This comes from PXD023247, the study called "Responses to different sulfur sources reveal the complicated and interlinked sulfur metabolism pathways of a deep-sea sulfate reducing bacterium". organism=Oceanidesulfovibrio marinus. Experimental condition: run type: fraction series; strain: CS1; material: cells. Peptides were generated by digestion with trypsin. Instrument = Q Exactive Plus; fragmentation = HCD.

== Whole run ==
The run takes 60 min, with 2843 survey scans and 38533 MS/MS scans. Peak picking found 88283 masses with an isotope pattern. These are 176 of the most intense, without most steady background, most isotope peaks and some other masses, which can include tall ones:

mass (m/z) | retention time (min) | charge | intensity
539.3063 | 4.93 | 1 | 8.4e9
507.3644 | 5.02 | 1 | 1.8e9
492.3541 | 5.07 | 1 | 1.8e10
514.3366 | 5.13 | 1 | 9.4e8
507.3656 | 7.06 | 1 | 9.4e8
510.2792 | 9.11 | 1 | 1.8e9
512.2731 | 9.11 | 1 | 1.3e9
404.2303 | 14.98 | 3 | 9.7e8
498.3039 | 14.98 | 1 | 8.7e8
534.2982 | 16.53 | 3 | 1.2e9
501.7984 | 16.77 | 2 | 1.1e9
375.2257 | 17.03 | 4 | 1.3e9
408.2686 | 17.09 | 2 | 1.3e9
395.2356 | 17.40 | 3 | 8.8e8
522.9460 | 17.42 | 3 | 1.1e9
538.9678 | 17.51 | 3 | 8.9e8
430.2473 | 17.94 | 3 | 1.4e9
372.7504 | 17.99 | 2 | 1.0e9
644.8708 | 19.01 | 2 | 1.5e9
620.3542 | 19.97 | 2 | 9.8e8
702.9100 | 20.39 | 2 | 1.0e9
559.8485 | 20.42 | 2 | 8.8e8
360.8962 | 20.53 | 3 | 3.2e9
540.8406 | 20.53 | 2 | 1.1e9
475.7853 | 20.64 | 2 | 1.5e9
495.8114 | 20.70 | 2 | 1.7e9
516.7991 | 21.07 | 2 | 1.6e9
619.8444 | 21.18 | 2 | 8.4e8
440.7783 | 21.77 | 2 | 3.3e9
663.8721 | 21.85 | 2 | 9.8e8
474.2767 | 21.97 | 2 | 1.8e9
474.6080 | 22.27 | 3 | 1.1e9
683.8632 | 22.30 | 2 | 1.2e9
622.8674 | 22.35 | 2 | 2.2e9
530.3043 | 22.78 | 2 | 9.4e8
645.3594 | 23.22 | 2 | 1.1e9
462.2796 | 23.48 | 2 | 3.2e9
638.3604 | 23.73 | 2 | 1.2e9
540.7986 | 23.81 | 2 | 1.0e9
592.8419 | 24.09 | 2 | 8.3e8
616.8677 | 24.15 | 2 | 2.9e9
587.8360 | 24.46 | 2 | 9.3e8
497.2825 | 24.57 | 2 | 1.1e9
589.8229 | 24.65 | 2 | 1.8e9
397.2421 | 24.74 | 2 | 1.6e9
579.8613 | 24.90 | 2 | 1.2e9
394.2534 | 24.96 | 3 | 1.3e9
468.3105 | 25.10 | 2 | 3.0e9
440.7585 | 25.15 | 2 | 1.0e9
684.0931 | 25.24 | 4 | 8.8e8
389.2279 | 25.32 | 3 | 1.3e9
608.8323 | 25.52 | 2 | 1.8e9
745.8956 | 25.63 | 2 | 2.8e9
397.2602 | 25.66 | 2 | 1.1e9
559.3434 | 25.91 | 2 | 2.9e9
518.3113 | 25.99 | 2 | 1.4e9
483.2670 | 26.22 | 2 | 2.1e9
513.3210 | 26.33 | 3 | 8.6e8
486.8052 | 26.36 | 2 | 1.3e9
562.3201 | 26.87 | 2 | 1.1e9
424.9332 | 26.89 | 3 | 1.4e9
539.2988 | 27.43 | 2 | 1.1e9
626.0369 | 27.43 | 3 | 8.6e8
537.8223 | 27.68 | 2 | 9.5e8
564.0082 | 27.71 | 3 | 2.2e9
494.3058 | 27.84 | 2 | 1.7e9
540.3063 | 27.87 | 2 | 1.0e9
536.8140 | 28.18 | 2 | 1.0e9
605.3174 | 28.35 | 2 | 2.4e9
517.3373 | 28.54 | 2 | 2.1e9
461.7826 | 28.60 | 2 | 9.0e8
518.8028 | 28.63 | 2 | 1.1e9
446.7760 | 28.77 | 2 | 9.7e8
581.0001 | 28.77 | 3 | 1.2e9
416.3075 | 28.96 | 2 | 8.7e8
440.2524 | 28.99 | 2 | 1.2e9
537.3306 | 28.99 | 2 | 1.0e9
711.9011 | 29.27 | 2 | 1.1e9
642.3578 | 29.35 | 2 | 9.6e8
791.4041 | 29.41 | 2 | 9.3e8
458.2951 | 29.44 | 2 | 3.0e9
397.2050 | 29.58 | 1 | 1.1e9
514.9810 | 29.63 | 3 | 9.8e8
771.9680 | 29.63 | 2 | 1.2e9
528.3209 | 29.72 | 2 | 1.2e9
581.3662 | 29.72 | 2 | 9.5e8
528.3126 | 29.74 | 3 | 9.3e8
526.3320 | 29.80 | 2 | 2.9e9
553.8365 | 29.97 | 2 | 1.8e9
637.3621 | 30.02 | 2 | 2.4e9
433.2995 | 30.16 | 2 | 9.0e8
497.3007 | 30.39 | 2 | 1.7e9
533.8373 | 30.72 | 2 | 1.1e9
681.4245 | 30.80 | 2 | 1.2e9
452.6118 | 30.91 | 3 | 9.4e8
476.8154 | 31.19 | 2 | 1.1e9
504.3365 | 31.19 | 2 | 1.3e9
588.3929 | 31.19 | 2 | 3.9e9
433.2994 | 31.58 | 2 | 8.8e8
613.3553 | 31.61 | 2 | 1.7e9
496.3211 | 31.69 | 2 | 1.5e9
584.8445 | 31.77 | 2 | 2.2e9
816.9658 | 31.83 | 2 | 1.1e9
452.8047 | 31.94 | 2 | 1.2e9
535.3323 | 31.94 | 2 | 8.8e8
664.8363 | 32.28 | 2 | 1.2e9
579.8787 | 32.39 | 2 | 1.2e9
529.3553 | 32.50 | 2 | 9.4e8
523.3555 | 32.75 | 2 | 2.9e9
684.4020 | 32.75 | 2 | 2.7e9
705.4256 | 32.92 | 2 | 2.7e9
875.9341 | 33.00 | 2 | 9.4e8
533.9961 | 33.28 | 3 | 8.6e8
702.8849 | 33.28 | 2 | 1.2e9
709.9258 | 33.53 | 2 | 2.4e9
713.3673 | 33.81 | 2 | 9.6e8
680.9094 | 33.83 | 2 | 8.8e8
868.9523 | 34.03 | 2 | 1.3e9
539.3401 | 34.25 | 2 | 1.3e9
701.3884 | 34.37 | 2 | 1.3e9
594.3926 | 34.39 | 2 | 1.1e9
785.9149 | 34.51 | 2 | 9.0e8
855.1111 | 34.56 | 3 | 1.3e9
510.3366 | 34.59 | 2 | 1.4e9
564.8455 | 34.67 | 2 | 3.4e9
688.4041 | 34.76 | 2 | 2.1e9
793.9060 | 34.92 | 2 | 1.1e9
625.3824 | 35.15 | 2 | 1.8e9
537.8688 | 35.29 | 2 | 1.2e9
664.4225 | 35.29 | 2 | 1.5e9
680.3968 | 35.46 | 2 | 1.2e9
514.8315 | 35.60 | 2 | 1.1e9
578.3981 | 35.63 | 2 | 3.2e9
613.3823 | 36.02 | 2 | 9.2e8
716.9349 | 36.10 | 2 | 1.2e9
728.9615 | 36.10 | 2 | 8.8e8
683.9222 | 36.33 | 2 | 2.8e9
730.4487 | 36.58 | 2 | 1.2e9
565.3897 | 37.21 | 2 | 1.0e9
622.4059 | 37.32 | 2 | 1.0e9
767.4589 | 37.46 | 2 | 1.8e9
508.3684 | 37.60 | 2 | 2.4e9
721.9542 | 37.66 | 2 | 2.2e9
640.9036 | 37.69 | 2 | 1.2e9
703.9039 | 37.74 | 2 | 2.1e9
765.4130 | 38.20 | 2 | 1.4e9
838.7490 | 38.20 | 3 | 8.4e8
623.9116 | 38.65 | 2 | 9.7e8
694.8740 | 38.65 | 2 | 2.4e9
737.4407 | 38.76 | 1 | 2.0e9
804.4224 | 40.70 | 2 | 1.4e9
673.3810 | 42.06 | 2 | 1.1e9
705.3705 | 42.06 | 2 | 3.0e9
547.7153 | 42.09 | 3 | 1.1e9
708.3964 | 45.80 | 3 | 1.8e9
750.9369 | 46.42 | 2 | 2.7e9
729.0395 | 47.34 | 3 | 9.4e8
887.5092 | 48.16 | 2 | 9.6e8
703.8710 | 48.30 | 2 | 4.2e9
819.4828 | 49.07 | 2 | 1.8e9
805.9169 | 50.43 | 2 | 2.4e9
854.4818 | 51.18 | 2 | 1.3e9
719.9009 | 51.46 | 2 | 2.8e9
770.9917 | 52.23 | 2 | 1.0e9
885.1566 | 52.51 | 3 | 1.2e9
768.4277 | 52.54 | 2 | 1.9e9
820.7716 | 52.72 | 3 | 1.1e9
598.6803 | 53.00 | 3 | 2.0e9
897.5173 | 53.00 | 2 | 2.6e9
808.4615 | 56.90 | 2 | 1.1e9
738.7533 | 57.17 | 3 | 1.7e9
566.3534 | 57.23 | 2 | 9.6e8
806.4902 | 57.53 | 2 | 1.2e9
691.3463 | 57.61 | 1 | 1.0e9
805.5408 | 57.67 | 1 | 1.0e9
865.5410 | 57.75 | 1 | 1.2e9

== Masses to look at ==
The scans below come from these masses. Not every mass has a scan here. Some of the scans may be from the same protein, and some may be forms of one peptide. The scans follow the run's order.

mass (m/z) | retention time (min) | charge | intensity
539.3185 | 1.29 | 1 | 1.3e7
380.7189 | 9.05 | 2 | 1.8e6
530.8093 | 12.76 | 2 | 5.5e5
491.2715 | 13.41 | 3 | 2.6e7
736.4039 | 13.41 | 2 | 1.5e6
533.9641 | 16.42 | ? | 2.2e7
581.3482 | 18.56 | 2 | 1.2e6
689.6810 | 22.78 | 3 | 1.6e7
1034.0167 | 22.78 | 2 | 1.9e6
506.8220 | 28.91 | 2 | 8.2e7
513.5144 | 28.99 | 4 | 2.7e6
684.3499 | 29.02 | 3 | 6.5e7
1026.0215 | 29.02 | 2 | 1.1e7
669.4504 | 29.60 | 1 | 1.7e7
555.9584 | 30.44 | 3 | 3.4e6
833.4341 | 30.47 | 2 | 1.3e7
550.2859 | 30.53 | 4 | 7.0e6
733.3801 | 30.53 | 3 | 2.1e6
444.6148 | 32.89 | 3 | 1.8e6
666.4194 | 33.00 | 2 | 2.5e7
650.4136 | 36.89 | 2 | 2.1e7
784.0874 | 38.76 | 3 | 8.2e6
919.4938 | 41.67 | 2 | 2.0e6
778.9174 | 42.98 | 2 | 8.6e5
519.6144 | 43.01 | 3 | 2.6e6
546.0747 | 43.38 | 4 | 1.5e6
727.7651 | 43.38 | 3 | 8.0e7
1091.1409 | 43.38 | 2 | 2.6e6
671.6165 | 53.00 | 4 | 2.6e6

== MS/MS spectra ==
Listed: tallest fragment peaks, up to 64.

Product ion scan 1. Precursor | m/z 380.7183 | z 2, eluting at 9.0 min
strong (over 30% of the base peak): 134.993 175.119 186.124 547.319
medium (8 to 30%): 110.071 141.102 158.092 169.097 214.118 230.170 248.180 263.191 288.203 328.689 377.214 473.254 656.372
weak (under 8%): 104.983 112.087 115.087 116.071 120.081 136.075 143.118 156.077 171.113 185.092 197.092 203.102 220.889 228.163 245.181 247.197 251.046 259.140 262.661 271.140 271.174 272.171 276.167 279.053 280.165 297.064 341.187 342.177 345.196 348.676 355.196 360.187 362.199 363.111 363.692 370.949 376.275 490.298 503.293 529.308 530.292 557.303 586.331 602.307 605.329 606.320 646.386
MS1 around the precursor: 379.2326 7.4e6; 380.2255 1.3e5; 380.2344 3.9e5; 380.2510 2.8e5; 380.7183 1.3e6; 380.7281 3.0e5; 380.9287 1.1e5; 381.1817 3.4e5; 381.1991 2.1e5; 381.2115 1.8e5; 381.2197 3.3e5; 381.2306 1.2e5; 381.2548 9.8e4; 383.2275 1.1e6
Top hit: NVGLTTR - 0.99
Source protein: Efflux RND transporter periplasmic adaptor subunit (DQK91_16955, A0A6P1ZDY5)
Fragment assignments:
112.09 → imm R-NH3
143.12 → int(GL-CO)
158.09 → y1-NH3
171.11 → int(GL)
175.12 → y1
185.09 → int(TT-H2O)
186.12 → a2
197.09 → b2-NH3
203.10 → int(TT)
214.12 → b2
259.14 → y2-NH3
271.14 → b3
276.17 → y2
360.19 → y3-NH3
377.21 → y3
490.30 → y4
529.31 → y5-H2O
530.29 → y5-NH3
547.32 → y5
646.39 → y6

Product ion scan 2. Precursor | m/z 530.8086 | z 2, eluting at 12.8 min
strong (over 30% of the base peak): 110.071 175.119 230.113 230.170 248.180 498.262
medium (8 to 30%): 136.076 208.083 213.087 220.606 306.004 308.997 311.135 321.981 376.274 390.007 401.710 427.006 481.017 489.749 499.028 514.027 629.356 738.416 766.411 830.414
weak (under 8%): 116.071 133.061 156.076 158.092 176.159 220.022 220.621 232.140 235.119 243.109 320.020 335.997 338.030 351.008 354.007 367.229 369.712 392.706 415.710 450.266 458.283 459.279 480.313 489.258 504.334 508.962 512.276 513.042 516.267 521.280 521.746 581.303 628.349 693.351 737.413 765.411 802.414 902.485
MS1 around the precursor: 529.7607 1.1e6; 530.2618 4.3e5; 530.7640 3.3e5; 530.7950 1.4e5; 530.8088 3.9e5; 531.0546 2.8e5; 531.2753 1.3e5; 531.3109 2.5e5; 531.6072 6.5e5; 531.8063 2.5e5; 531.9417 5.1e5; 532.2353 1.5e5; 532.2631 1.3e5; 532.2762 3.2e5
Top hit: [TMT6plex]-HLVYSGR - 0.45
Source protein: Pre-heme d1 synthase (ahbC, A0A6P1ZKS9), if the peptide is right
Fragment assignments:
110.07 → imm H
136.08 → imm Y
158.09 → y1-NH3
175.12 → y1
230.17 → intact tag
232.14 → y2
367.23 → b1
480.31 → b2
581.30 → y5

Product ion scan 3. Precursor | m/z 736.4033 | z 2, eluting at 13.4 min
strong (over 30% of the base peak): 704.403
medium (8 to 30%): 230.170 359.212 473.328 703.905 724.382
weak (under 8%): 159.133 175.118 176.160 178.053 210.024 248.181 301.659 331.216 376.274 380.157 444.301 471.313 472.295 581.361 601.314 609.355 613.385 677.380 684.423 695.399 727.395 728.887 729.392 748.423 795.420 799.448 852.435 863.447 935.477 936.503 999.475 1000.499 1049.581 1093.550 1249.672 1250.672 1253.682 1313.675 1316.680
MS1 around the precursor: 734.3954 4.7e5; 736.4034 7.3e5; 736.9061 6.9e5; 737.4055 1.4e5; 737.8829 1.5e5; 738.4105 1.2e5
Top hit: [TMT6plex]-ELHDAGM[Oxidation]PK[TMT6plex] - 0.99
Source protein: Pre-heme d1 synthase (ahbC, A0A6P1ZKS9)
Fragment assignments:
230.17 → intact tag
331.22 → a1
359.21 → b1
376.27 → y1
444.30 → a2
472.30 → b2
473.33 → y2
581.36 → a3
609.36 → b3
613.39 → y4-CH4SO
677.38 → y4
684.42 → y5-CH4SO
704.40 → p-CH4SO++
724.38 → b4
727.40 → p-H2O++
748.42 → y5
795.42 → b5
799.45 → y6-CH4SO
852.44 → b6
863.45 → y6
935.48 → b7-CH4SO
936.50 → y7-CH4SO
999.48 → b7
1000.50 → y7

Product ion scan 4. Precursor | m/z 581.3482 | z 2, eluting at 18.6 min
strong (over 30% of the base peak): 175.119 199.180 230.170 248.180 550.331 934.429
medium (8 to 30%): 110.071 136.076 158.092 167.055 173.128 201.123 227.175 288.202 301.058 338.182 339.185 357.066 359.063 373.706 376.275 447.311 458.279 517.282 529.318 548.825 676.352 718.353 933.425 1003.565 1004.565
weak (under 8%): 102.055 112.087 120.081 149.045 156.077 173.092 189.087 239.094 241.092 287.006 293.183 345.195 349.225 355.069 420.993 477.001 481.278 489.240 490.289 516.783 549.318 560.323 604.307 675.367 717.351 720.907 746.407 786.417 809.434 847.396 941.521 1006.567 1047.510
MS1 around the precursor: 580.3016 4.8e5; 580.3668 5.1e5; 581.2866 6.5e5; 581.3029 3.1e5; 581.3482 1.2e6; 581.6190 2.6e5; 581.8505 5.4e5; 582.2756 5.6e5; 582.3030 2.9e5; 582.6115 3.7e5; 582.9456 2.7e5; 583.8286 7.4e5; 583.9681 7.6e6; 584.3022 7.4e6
Top hit: no confident match

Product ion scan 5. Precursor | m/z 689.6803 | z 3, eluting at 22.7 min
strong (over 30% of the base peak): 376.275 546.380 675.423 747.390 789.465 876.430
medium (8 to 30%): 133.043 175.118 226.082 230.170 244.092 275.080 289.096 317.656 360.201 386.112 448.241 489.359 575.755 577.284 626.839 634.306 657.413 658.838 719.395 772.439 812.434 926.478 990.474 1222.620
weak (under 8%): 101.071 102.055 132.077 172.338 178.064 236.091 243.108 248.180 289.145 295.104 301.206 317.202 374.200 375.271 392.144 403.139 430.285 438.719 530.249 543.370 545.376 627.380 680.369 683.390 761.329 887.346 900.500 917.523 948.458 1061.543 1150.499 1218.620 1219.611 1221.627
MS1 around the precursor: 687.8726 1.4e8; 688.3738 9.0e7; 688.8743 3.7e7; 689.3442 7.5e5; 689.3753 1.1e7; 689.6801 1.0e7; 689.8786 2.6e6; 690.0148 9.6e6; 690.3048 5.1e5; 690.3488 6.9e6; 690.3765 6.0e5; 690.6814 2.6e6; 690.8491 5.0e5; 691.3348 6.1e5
Top hit: [TMT6plex]-AM[Oxidation]EGIENC[Carbamidomethyl]QNEGLK[TMT6plex] - 0.99
Source protein: Pre-heme d1 synthase (ahbC, A0A6P1ZKS9)
Fragment assignments:
101.07 → imm Q
102.06 → imm E
133.04 → imm C(cam)
226.08 → int(EN-H2O)
230.17 → intact tag
243.11 → int(QN)
244.09 → int(EN)
275.08 → int(NC[Carbamidomethyl])
289.10 → int(C[Carbamidomethyl]Q)
301.21 → b1
376.28 → y1
403.14 → int(NC[Carbamidomethyl]Q)
448.24 → b2
489.36 → y2
546.38 → y3
577.28 → b3
634.31 → b4
657.41 → y4-H2O
675.42 → y4
683.39 → b5-CH4SO
719.40 → a5
747.39 → b5
772.44 → y5-NH3
789.47 → y5
812.43 → b6-CH4SO
876.43 → b6
900.50 → y6-NH3
917.52 → y6
926.48 → b7-CH4SO
990.47 → b7
1150.50 → b8

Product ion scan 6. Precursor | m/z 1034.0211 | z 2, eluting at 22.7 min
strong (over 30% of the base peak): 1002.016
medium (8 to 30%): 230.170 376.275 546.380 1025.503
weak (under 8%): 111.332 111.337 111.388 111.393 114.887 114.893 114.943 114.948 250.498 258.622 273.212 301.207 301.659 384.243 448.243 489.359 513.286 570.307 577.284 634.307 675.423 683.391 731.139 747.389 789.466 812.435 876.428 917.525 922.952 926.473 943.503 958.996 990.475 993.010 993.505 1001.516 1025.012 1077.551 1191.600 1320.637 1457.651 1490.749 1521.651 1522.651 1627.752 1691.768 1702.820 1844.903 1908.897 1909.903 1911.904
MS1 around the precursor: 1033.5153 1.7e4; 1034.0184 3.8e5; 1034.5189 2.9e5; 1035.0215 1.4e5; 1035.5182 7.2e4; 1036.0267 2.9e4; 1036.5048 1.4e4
The same neutral mass as scan 5, at another charge and at about the same time. Recurring here: scan 5's b6, b7, y1, y2, y3, y4, y5 and y6.
Top hit: [TMT6plex]-AM[Oxidation]EGIENC[Carbamidomethyl]QNEGLK[TMT6plex] - 0.99
Source protein: Pre-heme d1 synthase (ahbC, A0A6P1ZKS9)
Fragment assignments:
230.17 → intact tag
273.21 → a1
301.21 → b1
376.28 → y1
384.24 → b2-CH4SO
448.24 → b2
489.36 → y2
513.29 → b3-CH4SO
546.38 → y3
570.31 → b4-CH4SO
577.28 → b3
634.31 → b4
675.42 → y4
683.39 → b5-CH4SO
747.39 → b5
789.47 → y5
812.44 → b6-CH4SO
876.43 → b6
917.53 → y6
926.47 → b7-CH4SO
990.48 → b7
1002.02 → p-CH4SO++
1025.01 → p-H2O++
1025.50 → p-NH3++
1077.55 → y7
1191.60 → y8
1320.64 → y9
1457.65 → b11-CH4SO
1490.75 → y11
1521.65 → b11
1522.65 → b11 isotope
1627.75 → b13-CH4SO
1691.77 → b13
1702.82 → y13-CH4SO

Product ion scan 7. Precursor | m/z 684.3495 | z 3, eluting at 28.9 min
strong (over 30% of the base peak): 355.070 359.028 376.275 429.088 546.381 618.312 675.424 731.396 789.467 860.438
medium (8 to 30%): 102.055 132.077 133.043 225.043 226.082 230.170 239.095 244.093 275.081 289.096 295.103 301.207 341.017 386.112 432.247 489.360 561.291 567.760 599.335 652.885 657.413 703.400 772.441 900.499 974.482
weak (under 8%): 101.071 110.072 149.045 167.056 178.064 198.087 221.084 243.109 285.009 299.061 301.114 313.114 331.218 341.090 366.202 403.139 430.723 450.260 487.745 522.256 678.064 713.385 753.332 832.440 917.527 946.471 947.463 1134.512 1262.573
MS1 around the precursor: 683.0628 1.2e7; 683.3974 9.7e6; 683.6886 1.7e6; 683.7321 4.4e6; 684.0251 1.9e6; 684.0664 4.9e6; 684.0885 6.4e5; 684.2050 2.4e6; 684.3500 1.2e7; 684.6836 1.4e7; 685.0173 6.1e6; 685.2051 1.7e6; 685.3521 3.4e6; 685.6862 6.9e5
Relative to scan 5, this peptide measures about 15.99 Da lighter. The peaks in common include scan 5's b1, y1, y2, y3, y4, y5 and y6. Shifted by that mass: scan 5's b2 to 432.25, b3 to 561.29, b4 to 618.31, b5 to 731.40, b6 to 860.44.
Top hit: [TMT6plex]-AMEGIENC[Carbamidomethyl]QNEGLK[TMT6plex] - 0.99
Source protein: Pre-heme d1 synthase (ahbC, A0A6P1ZKS9)
Fragment assignments:
101.07 → imm Q
102.06 → imm E
133.04 → imm C(cam)
226.08 → int(EN-H2O)
230.17 → intact tag
243.11 → int(QN)
244.09 → int(EN)
275.08 → int(NC[Carbamidomethyl])
289.10 → int(C[Carbamidomethyl]Q)
301.11 → int(NEG)
301.21 → b1
376.28 → y1
403.14 → int(NC[Carbamidomethyl]Q)
432.25 → b2
450.26 → y6-H2O++
489.36 → y2
546.38 → y3
561.29 → b3
618.31 → b4
657.41 → y4-H2O
675.42 → y4
703.40 → a5
713.39 → b5-H2O
731.40 → b5
772.44 → y5-NH3
789.47 → y5
832.44 → a6
860.44 → b6
900.50 → y6-NH3
917.53 → y6
974.48 → b7
1134.51 → b8
1262.57 → b9

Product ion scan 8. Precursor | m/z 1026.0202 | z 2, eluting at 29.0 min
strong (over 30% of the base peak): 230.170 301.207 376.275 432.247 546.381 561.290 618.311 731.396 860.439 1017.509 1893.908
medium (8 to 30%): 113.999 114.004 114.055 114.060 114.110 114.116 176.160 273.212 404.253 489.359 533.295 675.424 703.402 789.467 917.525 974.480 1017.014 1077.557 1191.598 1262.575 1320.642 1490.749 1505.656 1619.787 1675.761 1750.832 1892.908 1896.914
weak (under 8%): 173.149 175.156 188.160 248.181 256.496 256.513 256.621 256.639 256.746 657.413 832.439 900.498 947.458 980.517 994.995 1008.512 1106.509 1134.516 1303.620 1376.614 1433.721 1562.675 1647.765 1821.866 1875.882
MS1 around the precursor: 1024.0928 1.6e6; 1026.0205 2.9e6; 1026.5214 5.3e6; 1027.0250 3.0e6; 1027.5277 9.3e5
The same neutral mass as scan 7, at another charge and at about the same time. Recurring here: scan 7's b8, b9, y1, y2, y3, y4, y5 and y6.
Top hit: [TMT6plex]-AMEGIENC[Carbamidomethyl]QNEGLK[TMT6plex] - 0.99
Source protein: Pre-heme d1 synthase (ahbC, A0A6P1ZKS9)
Fragment assignments:
230.17 → intact tag
273.21 → a1
301.21 → b1
376.28 → y1
404.25 → a2
432.25 → b2
489.36 → y2
533.30 → a3
546.38 → y3
561.29 → b3
618.31 → b4
657.41 → y4-H2O
675.42 → y4
703.40 → a5
731.40 → b5
789.47 → y5
832.44 → a6
860.44 → b6
900.50 → y6-NH3
917.53 → y6
974.48 → b7
1017.01 → p-H2O++
1017.51 → p-NH3++
1077.56 → y7
1134.52 → b8
1191.60 → y8
1262.58 → b9
1303.62 → y9-NH3
1320.64 → y9
1376.61 → b10
1433.72 → y10
1490.75 → y11
1505.66 → b11
1562.68 → b12
1619.79 → y12
1647.77 → a13
1675.76 → b13
1750.83 → y13

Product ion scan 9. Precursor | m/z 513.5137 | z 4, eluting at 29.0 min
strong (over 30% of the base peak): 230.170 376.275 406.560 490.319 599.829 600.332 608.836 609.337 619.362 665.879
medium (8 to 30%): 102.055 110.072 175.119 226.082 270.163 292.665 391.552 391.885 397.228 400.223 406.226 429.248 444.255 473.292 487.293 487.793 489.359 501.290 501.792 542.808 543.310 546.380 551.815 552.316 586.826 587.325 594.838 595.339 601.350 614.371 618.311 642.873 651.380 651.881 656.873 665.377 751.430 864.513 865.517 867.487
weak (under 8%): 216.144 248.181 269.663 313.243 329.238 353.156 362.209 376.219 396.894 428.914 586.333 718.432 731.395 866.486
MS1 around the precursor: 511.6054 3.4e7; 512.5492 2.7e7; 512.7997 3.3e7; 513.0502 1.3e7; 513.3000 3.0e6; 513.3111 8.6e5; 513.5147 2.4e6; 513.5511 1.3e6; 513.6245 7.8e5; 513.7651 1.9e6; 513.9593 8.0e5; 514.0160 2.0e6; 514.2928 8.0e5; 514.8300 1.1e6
Same neutral mass as scan 8, at another charge and at about the same time. The peaks in common include that scan's b4, b5, y1, y2 and y3.
Top hit: [TMT6plex]-AMEGIENC[Carbamidomethyl]QNEGLK[TMT6plex] - 0.90
Source protein: Pre-heme d1 synthase (ahbC, A0A6P1ZKS9)
Fragment assignments:
102.06 → imm E
230.17 → intact tag
376.28 → y1
489.36 → y2
546.38 → y3
618.31 → b4
731.40 → b5
Likely interfering peptide: [TMT6plex]-VLGDHLHTNLVENK[TMT6plex] [z=4] - y2 490.32, b4 614.37, y3 619.36, y4 718.43, b5 751.43, b6 864.51

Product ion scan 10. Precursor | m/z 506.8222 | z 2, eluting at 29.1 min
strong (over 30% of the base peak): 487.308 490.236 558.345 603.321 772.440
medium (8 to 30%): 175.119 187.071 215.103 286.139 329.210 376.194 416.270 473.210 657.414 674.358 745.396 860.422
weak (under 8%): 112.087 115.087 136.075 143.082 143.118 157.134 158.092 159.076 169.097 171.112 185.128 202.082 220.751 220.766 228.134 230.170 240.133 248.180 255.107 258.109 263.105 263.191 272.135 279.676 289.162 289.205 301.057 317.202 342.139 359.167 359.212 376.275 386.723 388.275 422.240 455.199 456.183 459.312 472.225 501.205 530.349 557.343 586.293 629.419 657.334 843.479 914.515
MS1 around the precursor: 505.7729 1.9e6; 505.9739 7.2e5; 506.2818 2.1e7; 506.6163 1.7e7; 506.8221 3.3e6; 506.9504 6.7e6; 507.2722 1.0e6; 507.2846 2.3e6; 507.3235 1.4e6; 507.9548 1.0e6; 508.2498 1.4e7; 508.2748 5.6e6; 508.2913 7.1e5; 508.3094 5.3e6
Top hit: [TMT6plex]-EIVLGPR - 0.80
Source protein: Efflux RND transporter periplasmic adaptor subunit (DQK91_16955, A0A6P1ZDY5), if the peptide is right
Fragment assignments:
112.09 → imm R-NH3
158.09 → y1-NH3
175.12 → y1
230.17 → intact tag
359.21 → b1
Likely interfering peptide: [TMT6plex]-SVAAVDAALNSNR [z=3] - y2 289.16, y3 376.19, b2 416.27, b3 487.31, y4 490.24, b4 558.35, y5 603.32, b5 657.41, y6 674.36, y7 745.40, b6 772.44, b7 843.48, y8 860.42, b8 914.52

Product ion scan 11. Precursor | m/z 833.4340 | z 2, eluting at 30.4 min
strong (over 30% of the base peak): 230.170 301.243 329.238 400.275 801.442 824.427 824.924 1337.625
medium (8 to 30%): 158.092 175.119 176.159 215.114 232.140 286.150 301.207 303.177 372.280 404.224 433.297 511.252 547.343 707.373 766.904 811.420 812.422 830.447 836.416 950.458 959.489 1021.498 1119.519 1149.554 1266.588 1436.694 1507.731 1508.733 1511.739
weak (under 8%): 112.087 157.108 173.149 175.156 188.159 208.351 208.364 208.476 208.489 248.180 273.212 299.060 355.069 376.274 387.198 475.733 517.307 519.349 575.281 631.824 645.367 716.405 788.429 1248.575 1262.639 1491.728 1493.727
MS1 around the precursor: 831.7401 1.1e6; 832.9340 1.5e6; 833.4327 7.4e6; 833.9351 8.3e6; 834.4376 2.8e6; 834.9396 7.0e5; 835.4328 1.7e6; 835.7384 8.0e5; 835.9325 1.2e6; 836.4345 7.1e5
Top hit: [TMT6plex]-VAFC[Carbamidomethyl]ENAQLTAGR - 0.99
Source protein: DUF342 domain-containing protein (DQK91_02100, A0A6P1ZN70)
Fragment assignments:
112.09 → imm R-NH3
157.11 → y1-H2O
158.09 → y1-NH3
175.12 → y1
215.11 → y2-NH3
230.17 → intact tag
232.14 → y2
286.15 → y3-NH3
301.24 → a1
303.18 → y3
329.24 → b1
372.28 → a2
387.20 → y4-NH3
400.28 → b2
404.22 → y4
517.31 → y5
519.35 → a3
547.34 → b3
645.37 → y6
707.37 → b4
716.41 → y7
824.43 → p-H2O++
824.92 → p-NH3++
830.45 → y8
836.42 → b5
950.46 → b6
959.49 → y9
1021.50 → b7
1119.52 → y10
1149.55 → b8
1248.58 → y11-H2O
1262.64 → b9
1266.59 → y11
1337.63 → y12

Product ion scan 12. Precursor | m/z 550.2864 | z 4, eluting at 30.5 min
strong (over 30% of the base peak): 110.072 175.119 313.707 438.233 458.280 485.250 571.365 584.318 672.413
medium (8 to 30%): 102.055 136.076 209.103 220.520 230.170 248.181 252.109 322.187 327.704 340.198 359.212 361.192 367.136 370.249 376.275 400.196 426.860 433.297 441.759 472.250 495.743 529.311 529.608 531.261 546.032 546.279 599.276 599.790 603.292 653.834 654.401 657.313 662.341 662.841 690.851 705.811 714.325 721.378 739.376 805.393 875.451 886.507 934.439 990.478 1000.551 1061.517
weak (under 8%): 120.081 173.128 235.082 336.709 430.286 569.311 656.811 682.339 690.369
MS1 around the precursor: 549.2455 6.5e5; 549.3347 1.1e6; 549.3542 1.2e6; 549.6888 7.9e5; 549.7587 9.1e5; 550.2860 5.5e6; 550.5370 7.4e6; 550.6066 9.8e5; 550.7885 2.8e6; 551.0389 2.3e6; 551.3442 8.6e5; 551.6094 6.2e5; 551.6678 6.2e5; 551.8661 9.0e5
Top hit: [TMT6plex]-EVLTVDNHADGPHVYFR - 0.99
Source protein: Pre-heme d1 synthase (ahbC, A0A6P1ZKS9)
Fragment assignments:
102.06 → imm E
110.07 → imm H
120.08 → imm F
136.08 → imm Y
175.12 → y1
209.10 → int(HA)
230.17 → intact tag
252.11 → int(NH)
322.19 → y2
359.21 → b1
361.19 → y5++
367.14 → int(DNH)
400.20 → y10+++
430.29 → a2
438.23 → y7++
458.28 → b2
485.25 → y3
495.74 → y8++
531.26 → y9++
546.03 → p-NH3++++
546.28 → p-NH3++++ isotope
569.31 → b8++
571.37 → b3
584.32 → y4
599.79 → y10++
653.83 → b10-NH3++
654.40 → b4-H2O
656.81 → y11++
657.31 → y11++ isotope
662.34 → b10++
662.84 → b10++ isotope
672.41 → b4
682.34 → b11-NH3++
690.85 → b11++
705.81 → y12-NH3++
714.33 → y12++
721.38 → y5
739.38 → b12++
875.45 → y7
886.51 → b6
990.48 → y8
1000.55 → b7
1061.52 → y9

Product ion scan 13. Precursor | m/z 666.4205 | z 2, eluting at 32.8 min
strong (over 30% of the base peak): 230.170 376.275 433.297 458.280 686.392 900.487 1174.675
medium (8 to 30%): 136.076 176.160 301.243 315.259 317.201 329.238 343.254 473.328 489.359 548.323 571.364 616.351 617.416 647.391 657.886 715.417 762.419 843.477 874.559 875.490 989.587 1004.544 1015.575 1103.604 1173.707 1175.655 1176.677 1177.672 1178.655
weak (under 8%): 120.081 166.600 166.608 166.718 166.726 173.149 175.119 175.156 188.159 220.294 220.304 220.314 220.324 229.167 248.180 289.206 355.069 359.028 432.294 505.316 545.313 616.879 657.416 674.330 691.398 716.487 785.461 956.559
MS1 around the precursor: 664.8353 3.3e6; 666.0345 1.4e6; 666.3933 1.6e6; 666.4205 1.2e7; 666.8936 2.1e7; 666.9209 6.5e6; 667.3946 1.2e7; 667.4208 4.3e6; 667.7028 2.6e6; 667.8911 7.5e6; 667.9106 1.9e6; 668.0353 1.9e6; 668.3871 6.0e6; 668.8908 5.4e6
Top hit: [TMT6plex]-IDSAVQIK[TMT6plex] - 0.99
Source protein: Efflux RND transporter periplasmic adaptor subunit (DQK91_16955, A0A6P1ZDY5)
Fragment assignments:
230.17 → intact tag
315.26 → a1
343.25 → b1
376.28 → y1
458.28 → b2
489.36 → y2
545.31 → b3
616.35 → b4
617.42 → y3
657.42 → p-H2O++
715.42 → b5
716.49 → y4
843.48 → b6
874.56 → y6
956.56 → b7
989.59 → y7
Likely interfering peptide: [TMT6plex]-VELDVDGK[TMT6plex] [z=2] - y2 433.30, y3 548.32, b3 571.36, y4 647.39, b4 686.39, y5 762.42, b5 785.46, b6 900.49, y7 1004.54

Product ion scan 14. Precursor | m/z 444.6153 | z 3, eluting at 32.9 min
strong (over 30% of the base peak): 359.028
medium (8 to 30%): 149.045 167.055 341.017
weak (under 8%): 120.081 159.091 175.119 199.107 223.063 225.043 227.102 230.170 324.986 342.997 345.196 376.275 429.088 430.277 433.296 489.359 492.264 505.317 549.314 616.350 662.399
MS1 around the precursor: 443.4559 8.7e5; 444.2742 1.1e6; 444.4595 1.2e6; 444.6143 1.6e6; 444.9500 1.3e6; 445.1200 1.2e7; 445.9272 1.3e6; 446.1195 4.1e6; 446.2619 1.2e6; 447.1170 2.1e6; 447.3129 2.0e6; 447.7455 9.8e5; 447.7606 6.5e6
Same neutral mass as scan 13, in a different charge state and at about the same time. The peaks in common include that scan's b4, y1 and y2.
Top hit: [TMT6plex]-IDSAVQIK[TMT6plex] - 0.90
Source protein: Efflux RND transporter periplasmic adaptor subunit (DQK91_16955, A0A6P1ZDY5)
Fragment assignments:
230.17 → intact tag
376.28 → y1
489.36 → y2
616.35 → b4

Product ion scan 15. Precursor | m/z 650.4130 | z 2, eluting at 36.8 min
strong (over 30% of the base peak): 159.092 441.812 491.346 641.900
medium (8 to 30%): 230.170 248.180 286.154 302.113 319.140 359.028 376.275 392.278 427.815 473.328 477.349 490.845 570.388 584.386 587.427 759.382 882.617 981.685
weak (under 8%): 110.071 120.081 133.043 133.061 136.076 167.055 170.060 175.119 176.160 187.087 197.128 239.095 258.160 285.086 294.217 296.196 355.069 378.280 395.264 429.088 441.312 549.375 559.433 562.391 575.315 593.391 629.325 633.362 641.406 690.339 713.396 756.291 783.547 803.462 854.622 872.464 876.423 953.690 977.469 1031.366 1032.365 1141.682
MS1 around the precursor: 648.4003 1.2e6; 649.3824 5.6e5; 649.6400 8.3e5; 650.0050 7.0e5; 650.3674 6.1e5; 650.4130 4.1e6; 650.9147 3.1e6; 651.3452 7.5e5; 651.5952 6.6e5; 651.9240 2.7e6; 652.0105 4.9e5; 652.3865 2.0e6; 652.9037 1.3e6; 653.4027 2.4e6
Top hit: [TMT6plex]-K[TMT6plex]PVVVWN - 0.95
Source protein: Pre-heme d1 synthase (ahbC, A0A6P1ZKS9)
Fragment assignments:
133.06 → y1
159.09 → imm W
197.13 → int(PV)
230.17 → intact tag
258.16 → int(VW-CO)
286.15 → int(VW)
296.20 → int(PVV)
302.11 → y2-NH3
319.14 → y2
395.26 → int(PVVV)
441.81 → b4++
491.35 → b5++
559.43 → a1
584.39 → b6++
587.43 → b1
641.41 → p-H2O++
641.90 → p-NH3++
713.40 → y6
783.55 → b3
854.62 → a4
882.62 → b4
953.69 → a5
981.69 → b5

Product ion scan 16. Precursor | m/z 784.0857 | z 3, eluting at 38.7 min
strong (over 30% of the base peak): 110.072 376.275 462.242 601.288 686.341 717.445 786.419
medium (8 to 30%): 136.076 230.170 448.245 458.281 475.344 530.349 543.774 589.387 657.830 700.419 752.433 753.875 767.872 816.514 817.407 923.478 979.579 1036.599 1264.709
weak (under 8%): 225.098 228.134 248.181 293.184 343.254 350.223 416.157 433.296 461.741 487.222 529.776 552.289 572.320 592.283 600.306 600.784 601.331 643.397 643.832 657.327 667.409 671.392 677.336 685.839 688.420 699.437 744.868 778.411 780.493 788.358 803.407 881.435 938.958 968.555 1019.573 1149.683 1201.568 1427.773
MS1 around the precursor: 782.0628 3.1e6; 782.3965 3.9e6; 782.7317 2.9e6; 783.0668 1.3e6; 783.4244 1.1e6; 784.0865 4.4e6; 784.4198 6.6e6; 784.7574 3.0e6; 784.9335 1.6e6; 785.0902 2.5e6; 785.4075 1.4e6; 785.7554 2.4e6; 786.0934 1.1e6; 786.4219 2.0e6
Top hit: [TMT6plex]-LDGGVDHYDLGYVQNVK[TMT6plex] - 0.99
Source protein: DUF342 domain-containing protein (DQK91_02100, A0A6P1ZN70)
Fragment assignments:
110.07 → imm H
136.08 → imm Y
228.13 → int(VQ)
230.17 → intact tag
343.25 → b1
376.28 → y1
416.16 → int(DHY)
458.28 → b2
462.24 → b7++
475.34 → y2
543.77 → b8++
572.32 → b4
589.39 → y3
592.28 → b9-H2O++
601.29 → b9++
643.40 → a5
657.83 → b10++
671.39 → b5
677.34 → b11-H2O++
686.34 → b11++
699.44 → y4-H2O
700.42 → y4-NH3
717.45 → y4
767.87 → b12++
778.41 → p-NH3+++
786.42 → b6
816.51 → y5
817.41 → b13++
881.44 → b14++
923.48 → b7
979.58 → y6
1019.57 → y7-NH3
1036.60 → y7
1149.68 → y8
1201.57 → b9
1264.71 → y9
1427.77 → y10

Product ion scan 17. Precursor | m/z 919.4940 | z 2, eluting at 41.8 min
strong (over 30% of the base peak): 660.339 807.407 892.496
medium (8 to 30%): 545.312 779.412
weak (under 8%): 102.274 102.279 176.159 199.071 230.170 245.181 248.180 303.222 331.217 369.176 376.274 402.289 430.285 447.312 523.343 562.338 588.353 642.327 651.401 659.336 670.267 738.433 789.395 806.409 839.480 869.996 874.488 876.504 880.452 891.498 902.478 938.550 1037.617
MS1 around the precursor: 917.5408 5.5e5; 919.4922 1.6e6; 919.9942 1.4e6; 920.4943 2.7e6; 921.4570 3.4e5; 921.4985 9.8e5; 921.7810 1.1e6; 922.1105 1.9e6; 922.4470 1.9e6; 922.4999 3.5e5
Top hit: EGLSEGDLVVTSGAFK[TMT6plex] - 0.90
Source protein: Efflux RND transporter periplasmic adaptor subunit (DQK91_16955, A0A6P1ZDY5)
Fragment assignments:
230.17 → intact tag
369.18 → b4-H2O
376.27 → y1
523.34 → y2
651.40 → y4
670.27 → b7-H2O
738.43 → y5
839.48 → y6
938.55 → y7
1037.62 → y8

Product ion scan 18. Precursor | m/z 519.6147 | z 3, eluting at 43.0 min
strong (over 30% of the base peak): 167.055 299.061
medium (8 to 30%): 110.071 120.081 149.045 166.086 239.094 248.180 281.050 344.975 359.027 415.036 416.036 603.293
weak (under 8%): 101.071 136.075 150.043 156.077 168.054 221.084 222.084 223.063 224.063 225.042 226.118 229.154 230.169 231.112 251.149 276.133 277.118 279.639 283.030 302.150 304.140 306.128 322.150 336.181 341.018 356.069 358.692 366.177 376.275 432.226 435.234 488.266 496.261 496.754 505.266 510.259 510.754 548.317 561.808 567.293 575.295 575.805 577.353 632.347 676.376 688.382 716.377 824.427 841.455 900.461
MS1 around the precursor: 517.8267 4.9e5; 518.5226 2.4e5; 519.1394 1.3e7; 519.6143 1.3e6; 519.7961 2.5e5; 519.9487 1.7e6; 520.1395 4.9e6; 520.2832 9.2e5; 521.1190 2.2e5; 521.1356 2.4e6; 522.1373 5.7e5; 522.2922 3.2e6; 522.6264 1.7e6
Top hit: [TMT6plex]-DSGNLPSHLLQF - 0.99
Source protein: Pre-heme d1 synthase (ahbC, A0A6P1ZKS9)
Fragment assignments:
101.07 → imm Q
110.07 → imm H
120.08 → imm F
166.09 → y1
230.17 → intact tag
276.13 → y2-H2O
277.12 → y2-NH3
304.14 → int(PSH-H2O)
322.15 → int(PSH)
432.23 → b2
435.23 → int(LPSH)
510.26 → b8-H2O++
510.75 → b8-NH3++
548.32 → int(PSHLL)
567.29 → b9-NH3++
575.30 → a4
575.81 → b9++
603.29 → b4
632.35 → b10++
676.38 → int(PSHLLQ)
688.38 → a5
716.38 → b5
824.43 → y7-NH3
841.46 → y7
900.46 → b7

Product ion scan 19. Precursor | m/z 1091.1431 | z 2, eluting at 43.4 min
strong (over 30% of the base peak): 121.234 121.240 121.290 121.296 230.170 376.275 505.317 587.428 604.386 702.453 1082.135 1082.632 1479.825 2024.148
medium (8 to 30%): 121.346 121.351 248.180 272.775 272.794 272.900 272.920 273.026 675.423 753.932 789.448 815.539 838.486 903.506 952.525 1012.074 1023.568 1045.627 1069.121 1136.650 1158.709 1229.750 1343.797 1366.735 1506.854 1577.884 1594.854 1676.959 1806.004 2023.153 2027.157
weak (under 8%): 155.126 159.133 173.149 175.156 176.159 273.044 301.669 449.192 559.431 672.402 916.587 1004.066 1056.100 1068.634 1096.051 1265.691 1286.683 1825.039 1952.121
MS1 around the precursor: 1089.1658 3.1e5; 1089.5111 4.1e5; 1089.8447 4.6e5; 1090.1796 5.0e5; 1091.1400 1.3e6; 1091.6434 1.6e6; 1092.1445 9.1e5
Top hit: [TMT6plex]-K[TMT6plex]DLTELANYAVEK[TMT6plex] - 0.99
Source protein: Pre-heme d1 synthase (ahbC, A0A6P1ZKS9)
Fragment assignments:
230.17 → intact tag
376.28 → y1
505.32 → y2
559.43 → a1
587.43 → b1
604.39 → y3
672.40 → b8++
675.42 → y4
702.45 → b2
753.93 → b9++
789.45 → b10++
815.54 → b3
838.49 → y5
903.51 → b12++
916.59 → b4
952.53 → y6
1023.57 → y7
1045.63 → b5
1082.14 → p-H2O++
1082.63 → p-NH3++
1136.65 → y8
1158.71 → b6
1229.75 → b7
1265.69 → y9
1343.80 → b8
1366.74 → y10
1479.83 → y11
1506.85 → b9
1577.88 → b10
1594.85 → y12
1676.96 → b11
1806.00 → b12

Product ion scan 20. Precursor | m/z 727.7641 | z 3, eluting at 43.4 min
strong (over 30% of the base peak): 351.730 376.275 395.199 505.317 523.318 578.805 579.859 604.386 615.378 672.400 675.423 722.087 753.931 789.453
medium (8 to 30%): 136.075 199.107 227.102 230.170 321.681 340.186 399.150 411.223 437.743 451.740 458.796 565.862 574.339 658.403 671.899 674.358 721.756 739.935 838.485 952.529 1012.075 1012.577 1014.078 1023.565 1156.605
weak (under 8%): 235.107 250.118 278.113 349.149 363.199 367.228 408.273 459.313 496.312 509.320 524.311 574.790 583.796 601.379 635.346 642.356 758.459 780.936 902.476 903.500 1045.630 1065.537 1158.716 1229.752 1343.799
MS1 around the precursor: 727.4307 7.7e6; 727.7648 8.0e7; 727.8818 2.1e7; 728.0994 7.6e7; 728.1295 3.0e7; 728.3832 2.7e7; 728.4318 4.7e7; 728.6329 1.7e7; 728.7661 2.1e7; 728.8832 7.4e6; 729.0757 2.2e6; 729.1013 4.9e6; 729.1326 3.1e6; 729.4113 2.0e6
The same neutral mass as scan 19, at another charge and at about the same time. Recurring here: scan 19's b12++, y1, y2, y3, y4, y5, y6 and y7.
Top hit: [TMT6plex]-K[TMT6plex]DLTELANYAVEK[TMT6plex] - 0.99
Source protein: Pre-heme d1 synthase (ahbC, A0A6P1ZKS9)
Fragment assignments:
136.08 → imm Y
230.17 → intact tag
235.11 → int(YA)
250.12 → int(NY-CO)
278.11 → int(NY)
349.15 → int(ANY)
351.73 → b2++
376.28 → y1
408.27 → b3++
458.80 → b4++
505.32 → y2
523.32 → b5++
579.86 → b6++
604.39 → y3
615.38 → b7++
658.40 → y4-NH3
672.40 → b8++
675.42 → y4
721.76 → p-H2O+++
722.09 → p-NH3+++
753.93 → b9++
780.94 → b10-NH3++
789.45 → b10++
838.49 → y5
903.50 → b12++
952.53 → y6
1023.57 → y7
1045.63 → b5
1158.72 → b6
1229.75 → b7
1343.80 → b8

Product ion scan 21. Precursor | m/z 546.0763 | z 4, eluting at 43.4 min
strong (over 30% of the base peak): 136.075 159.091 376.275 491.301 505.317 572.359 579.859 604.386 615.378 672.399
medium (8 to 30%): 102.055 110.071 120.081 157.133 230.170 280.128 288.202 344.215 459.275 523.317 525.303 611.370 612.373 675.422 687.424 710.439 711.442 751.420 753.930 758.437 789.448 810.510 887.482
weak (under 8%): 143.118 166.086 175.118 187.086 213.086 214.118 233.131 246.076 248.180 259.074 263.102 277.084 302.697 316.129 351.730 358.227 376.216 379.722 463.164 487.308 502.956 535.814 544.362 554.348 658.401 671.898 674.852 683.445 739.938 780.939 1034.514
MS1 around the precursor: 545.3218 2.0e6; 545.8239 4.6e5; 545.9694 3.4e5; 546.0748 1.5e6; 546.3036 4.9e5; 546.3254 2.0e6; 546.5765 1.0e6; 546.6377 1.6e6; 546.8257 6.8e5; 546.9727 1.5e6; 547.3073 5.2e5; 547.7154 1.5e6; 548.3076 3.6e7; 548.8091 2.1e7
The same neutral mass as scan 19, in a different charge state and at about the same time. Shared peaks include that scan's b8++, b9++, b10++, y1, y2, y3 and y4.
Top hit: [TMT6plex]-K[TMT6plex]DLTELANYAVEK[TMT6plex] - 0.99
Source protein: Pre-heme d1 synthase (ahbC, A0A6P1ZKS9)
Fragment assignments:
102.06 → imm E
136.08 → imm Y
230.17 → intact tag
302.70 → y3++
351.73 → b2++
376.28 → y1
487.31 → y2-H2O
505.32 → y2
523.32 → b5++
579.86 → b6++
604.39 → y3
615.38 → b7++
658.40 → y4-NH3
672.40 → b8++
675.42 → y4
753.93 → b9++
780.94 → b10-NH3++
789.45 → b10++
Likely interfering peptide: [TMT6plex]-QTIWEM[Oxidation]LDK[TMT6plex] [z=3] - b2 459.28, y2 491.30, b3 572.36, y4 751.42, b4 758.44, b5 887.48, b6 1034.51

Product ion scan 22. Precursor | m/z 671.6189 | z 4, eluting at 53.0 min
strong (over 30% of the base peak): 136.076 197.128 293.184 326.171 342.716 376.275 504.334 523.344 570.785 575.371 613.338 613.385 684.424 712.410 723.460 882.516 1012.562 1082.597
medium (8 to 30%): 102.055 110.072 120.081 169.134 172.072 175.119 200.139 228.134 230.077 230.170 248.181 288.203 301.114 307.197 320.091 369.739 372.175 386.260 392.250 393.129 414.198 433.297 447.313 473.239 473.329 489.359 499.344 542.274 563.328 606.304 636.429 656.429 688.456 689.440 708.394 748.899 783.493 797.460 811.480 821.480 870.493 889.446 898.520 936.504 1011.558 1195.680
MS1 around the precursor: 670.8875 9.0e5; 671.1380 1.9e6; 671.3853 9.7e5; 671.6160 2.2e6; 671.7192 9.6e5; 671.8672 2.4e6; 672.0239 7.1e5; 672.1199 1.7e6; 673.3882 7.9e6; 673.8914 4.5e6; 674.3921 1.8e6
Top hit: not identified

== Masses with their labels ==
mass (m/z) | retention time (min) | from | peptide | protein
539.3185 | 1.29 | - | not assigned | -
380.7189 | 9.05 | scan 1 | NVGLTTR | Efflux RND transporter periplasmic adaptor subunit (A0A6P1ZDY5)
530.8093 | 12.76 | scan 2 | [TMT6plex]-HLVYSGR (only a guess) | ahbC, if the peptide is right
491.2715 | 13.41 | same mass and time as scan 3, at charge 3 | [TMT6plex]-ELHDAGM[Oxidation]PK[TMT6plex] | ahbC
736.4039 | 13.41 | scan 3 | [TMT6plex]-ELHDAGM[Oxidation]PK[TMT6plex] | ahbC
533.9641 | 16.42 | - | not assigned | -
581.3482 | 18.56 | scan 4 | not assigned | -
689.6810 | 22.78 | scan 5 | [TMT6plex]-AM[Oxidation]EGIENC[Carbamidomethyl]QNEGLK[TMT6plex] | ahbC
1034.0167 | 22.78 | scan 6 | [TMT6plex]-AM[Oxidation]EGIENC[Carbamidomethyl]QNEGLK[TMT6plex] | ahbC
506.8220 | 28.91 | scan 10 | [TMT6plex]-EIVLGPR (uncertain) | Efflux RND transporter periplasmic adaptor subunit (A0A6P1ZDY5), if the peptide is right
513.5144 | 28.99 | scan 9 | [TMT6plex]-AMEGIENC[Carbamidomethyl]QNEGLK[TMT6plex] | ahbC
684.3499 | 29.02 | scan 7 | [TMT6plex]-AMEGIENC[Carbamidomethyl]QNEGLK[TMT6plex] | ahbC
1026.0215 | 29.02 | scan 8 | [TMT6plex]-AMEGIENC[Carbamidomethyl]QNEGLK[TMT6plex] | ahbC
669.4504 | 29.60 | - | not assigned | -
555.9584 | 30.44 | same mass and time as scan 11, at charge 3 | [TMT6plex]-VAFC[Carbamidomethyl]ENAQLTAGR | DUF342 domain-containing protein (A0A6P1ZN70)
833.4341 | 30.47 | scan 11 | [TMT6plex]-VAFC[Carbamidomethyl]ENAQLTAGR | DUF342 domain-containing protein (A0A6P1ZN70)
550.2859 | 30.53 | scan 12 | [TMT6plex]-EVLTVDNHADGPHVYFR | ahbC
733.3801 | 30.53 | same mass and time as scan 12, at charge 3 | [TMT6plex]-EVLTVDNHADGPHVYFR | ahbC
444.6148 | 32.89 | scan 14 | [TMT6plex]-IDSAVQIK[TMT6plex] | Efflux RND transporter periplasmic adaptor subunit (A0A6P1ZDY5)
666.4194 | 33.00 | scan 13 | [TMT6plex]-IDSAVQIK[TMT6plex] | Efflux RND transporter periplasmic adaptor subunit (A0A6P1ZDY5)
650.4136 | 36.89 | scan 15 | [TMT6plex]-K[TMT6plex]PVVVWN | ahbC
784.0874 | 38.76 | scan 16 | [TMT6plex]-LDGGVDHYDLGYVQNVK[TMT6plex] | DUF342 domain-containing protein (A0A6P1ZN70)
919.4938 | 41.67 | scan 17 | EGLSEGDLVVTSGAFK[TMT6plex] | Efflux RND transporter periplasmic adaptor subunit (A0A6P1ZDY5)
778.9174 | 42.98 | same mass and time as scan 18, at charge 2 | [TMT6plex]-DSGNLPSHLLQF | ahbC
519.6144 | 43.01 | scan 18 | [TMT6plex]-DSGNLPSHLLQF | ahbC
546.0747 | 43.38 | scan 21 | [TMT6plex]-K[TMT6plex]DLTELANYAVEK[TMT6plex] | ahbC
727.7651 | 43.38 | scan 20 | [TMT6plex]-K[TMT6plex]DLTELANYAVEK[TMT6plex] | ahbC
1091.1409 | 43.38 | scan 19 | [TMT6plex]-K[TMT6plex]DLTELANYAVEK[TMT6plex] | ahbC
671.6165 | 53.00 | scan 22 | not assigned | -

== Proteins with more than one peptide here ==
- Scans 1, 13, 14 and 17: 3 peptides of Efflux RND transporter periplasmic adaptor subunit (DQK91_16955, A0A6P1ZDY5). These scans cover residues 126-132 and 410-433 of its 917 residues. Scan 10 may belong here too.
- Scans 3, 5, 6, 7, 8, 9, 12, 15, 18, 19, 20 and 21: 6 peptides of Pre-heme d1 synthase (ahbC, A0A6P1ZKS9). These scans cover residues 23-34, 39-45, 101-113, 166-179 and 246-271 of its 395 residues. Scan 2 may belong here too.
- Scans 11 and 16: 2 peptides of DUF342 domain-containing protein (DQK91_02100, A0A6P1ZN70). These scans cover residues 24-40 and 181-193 of its 373 residues.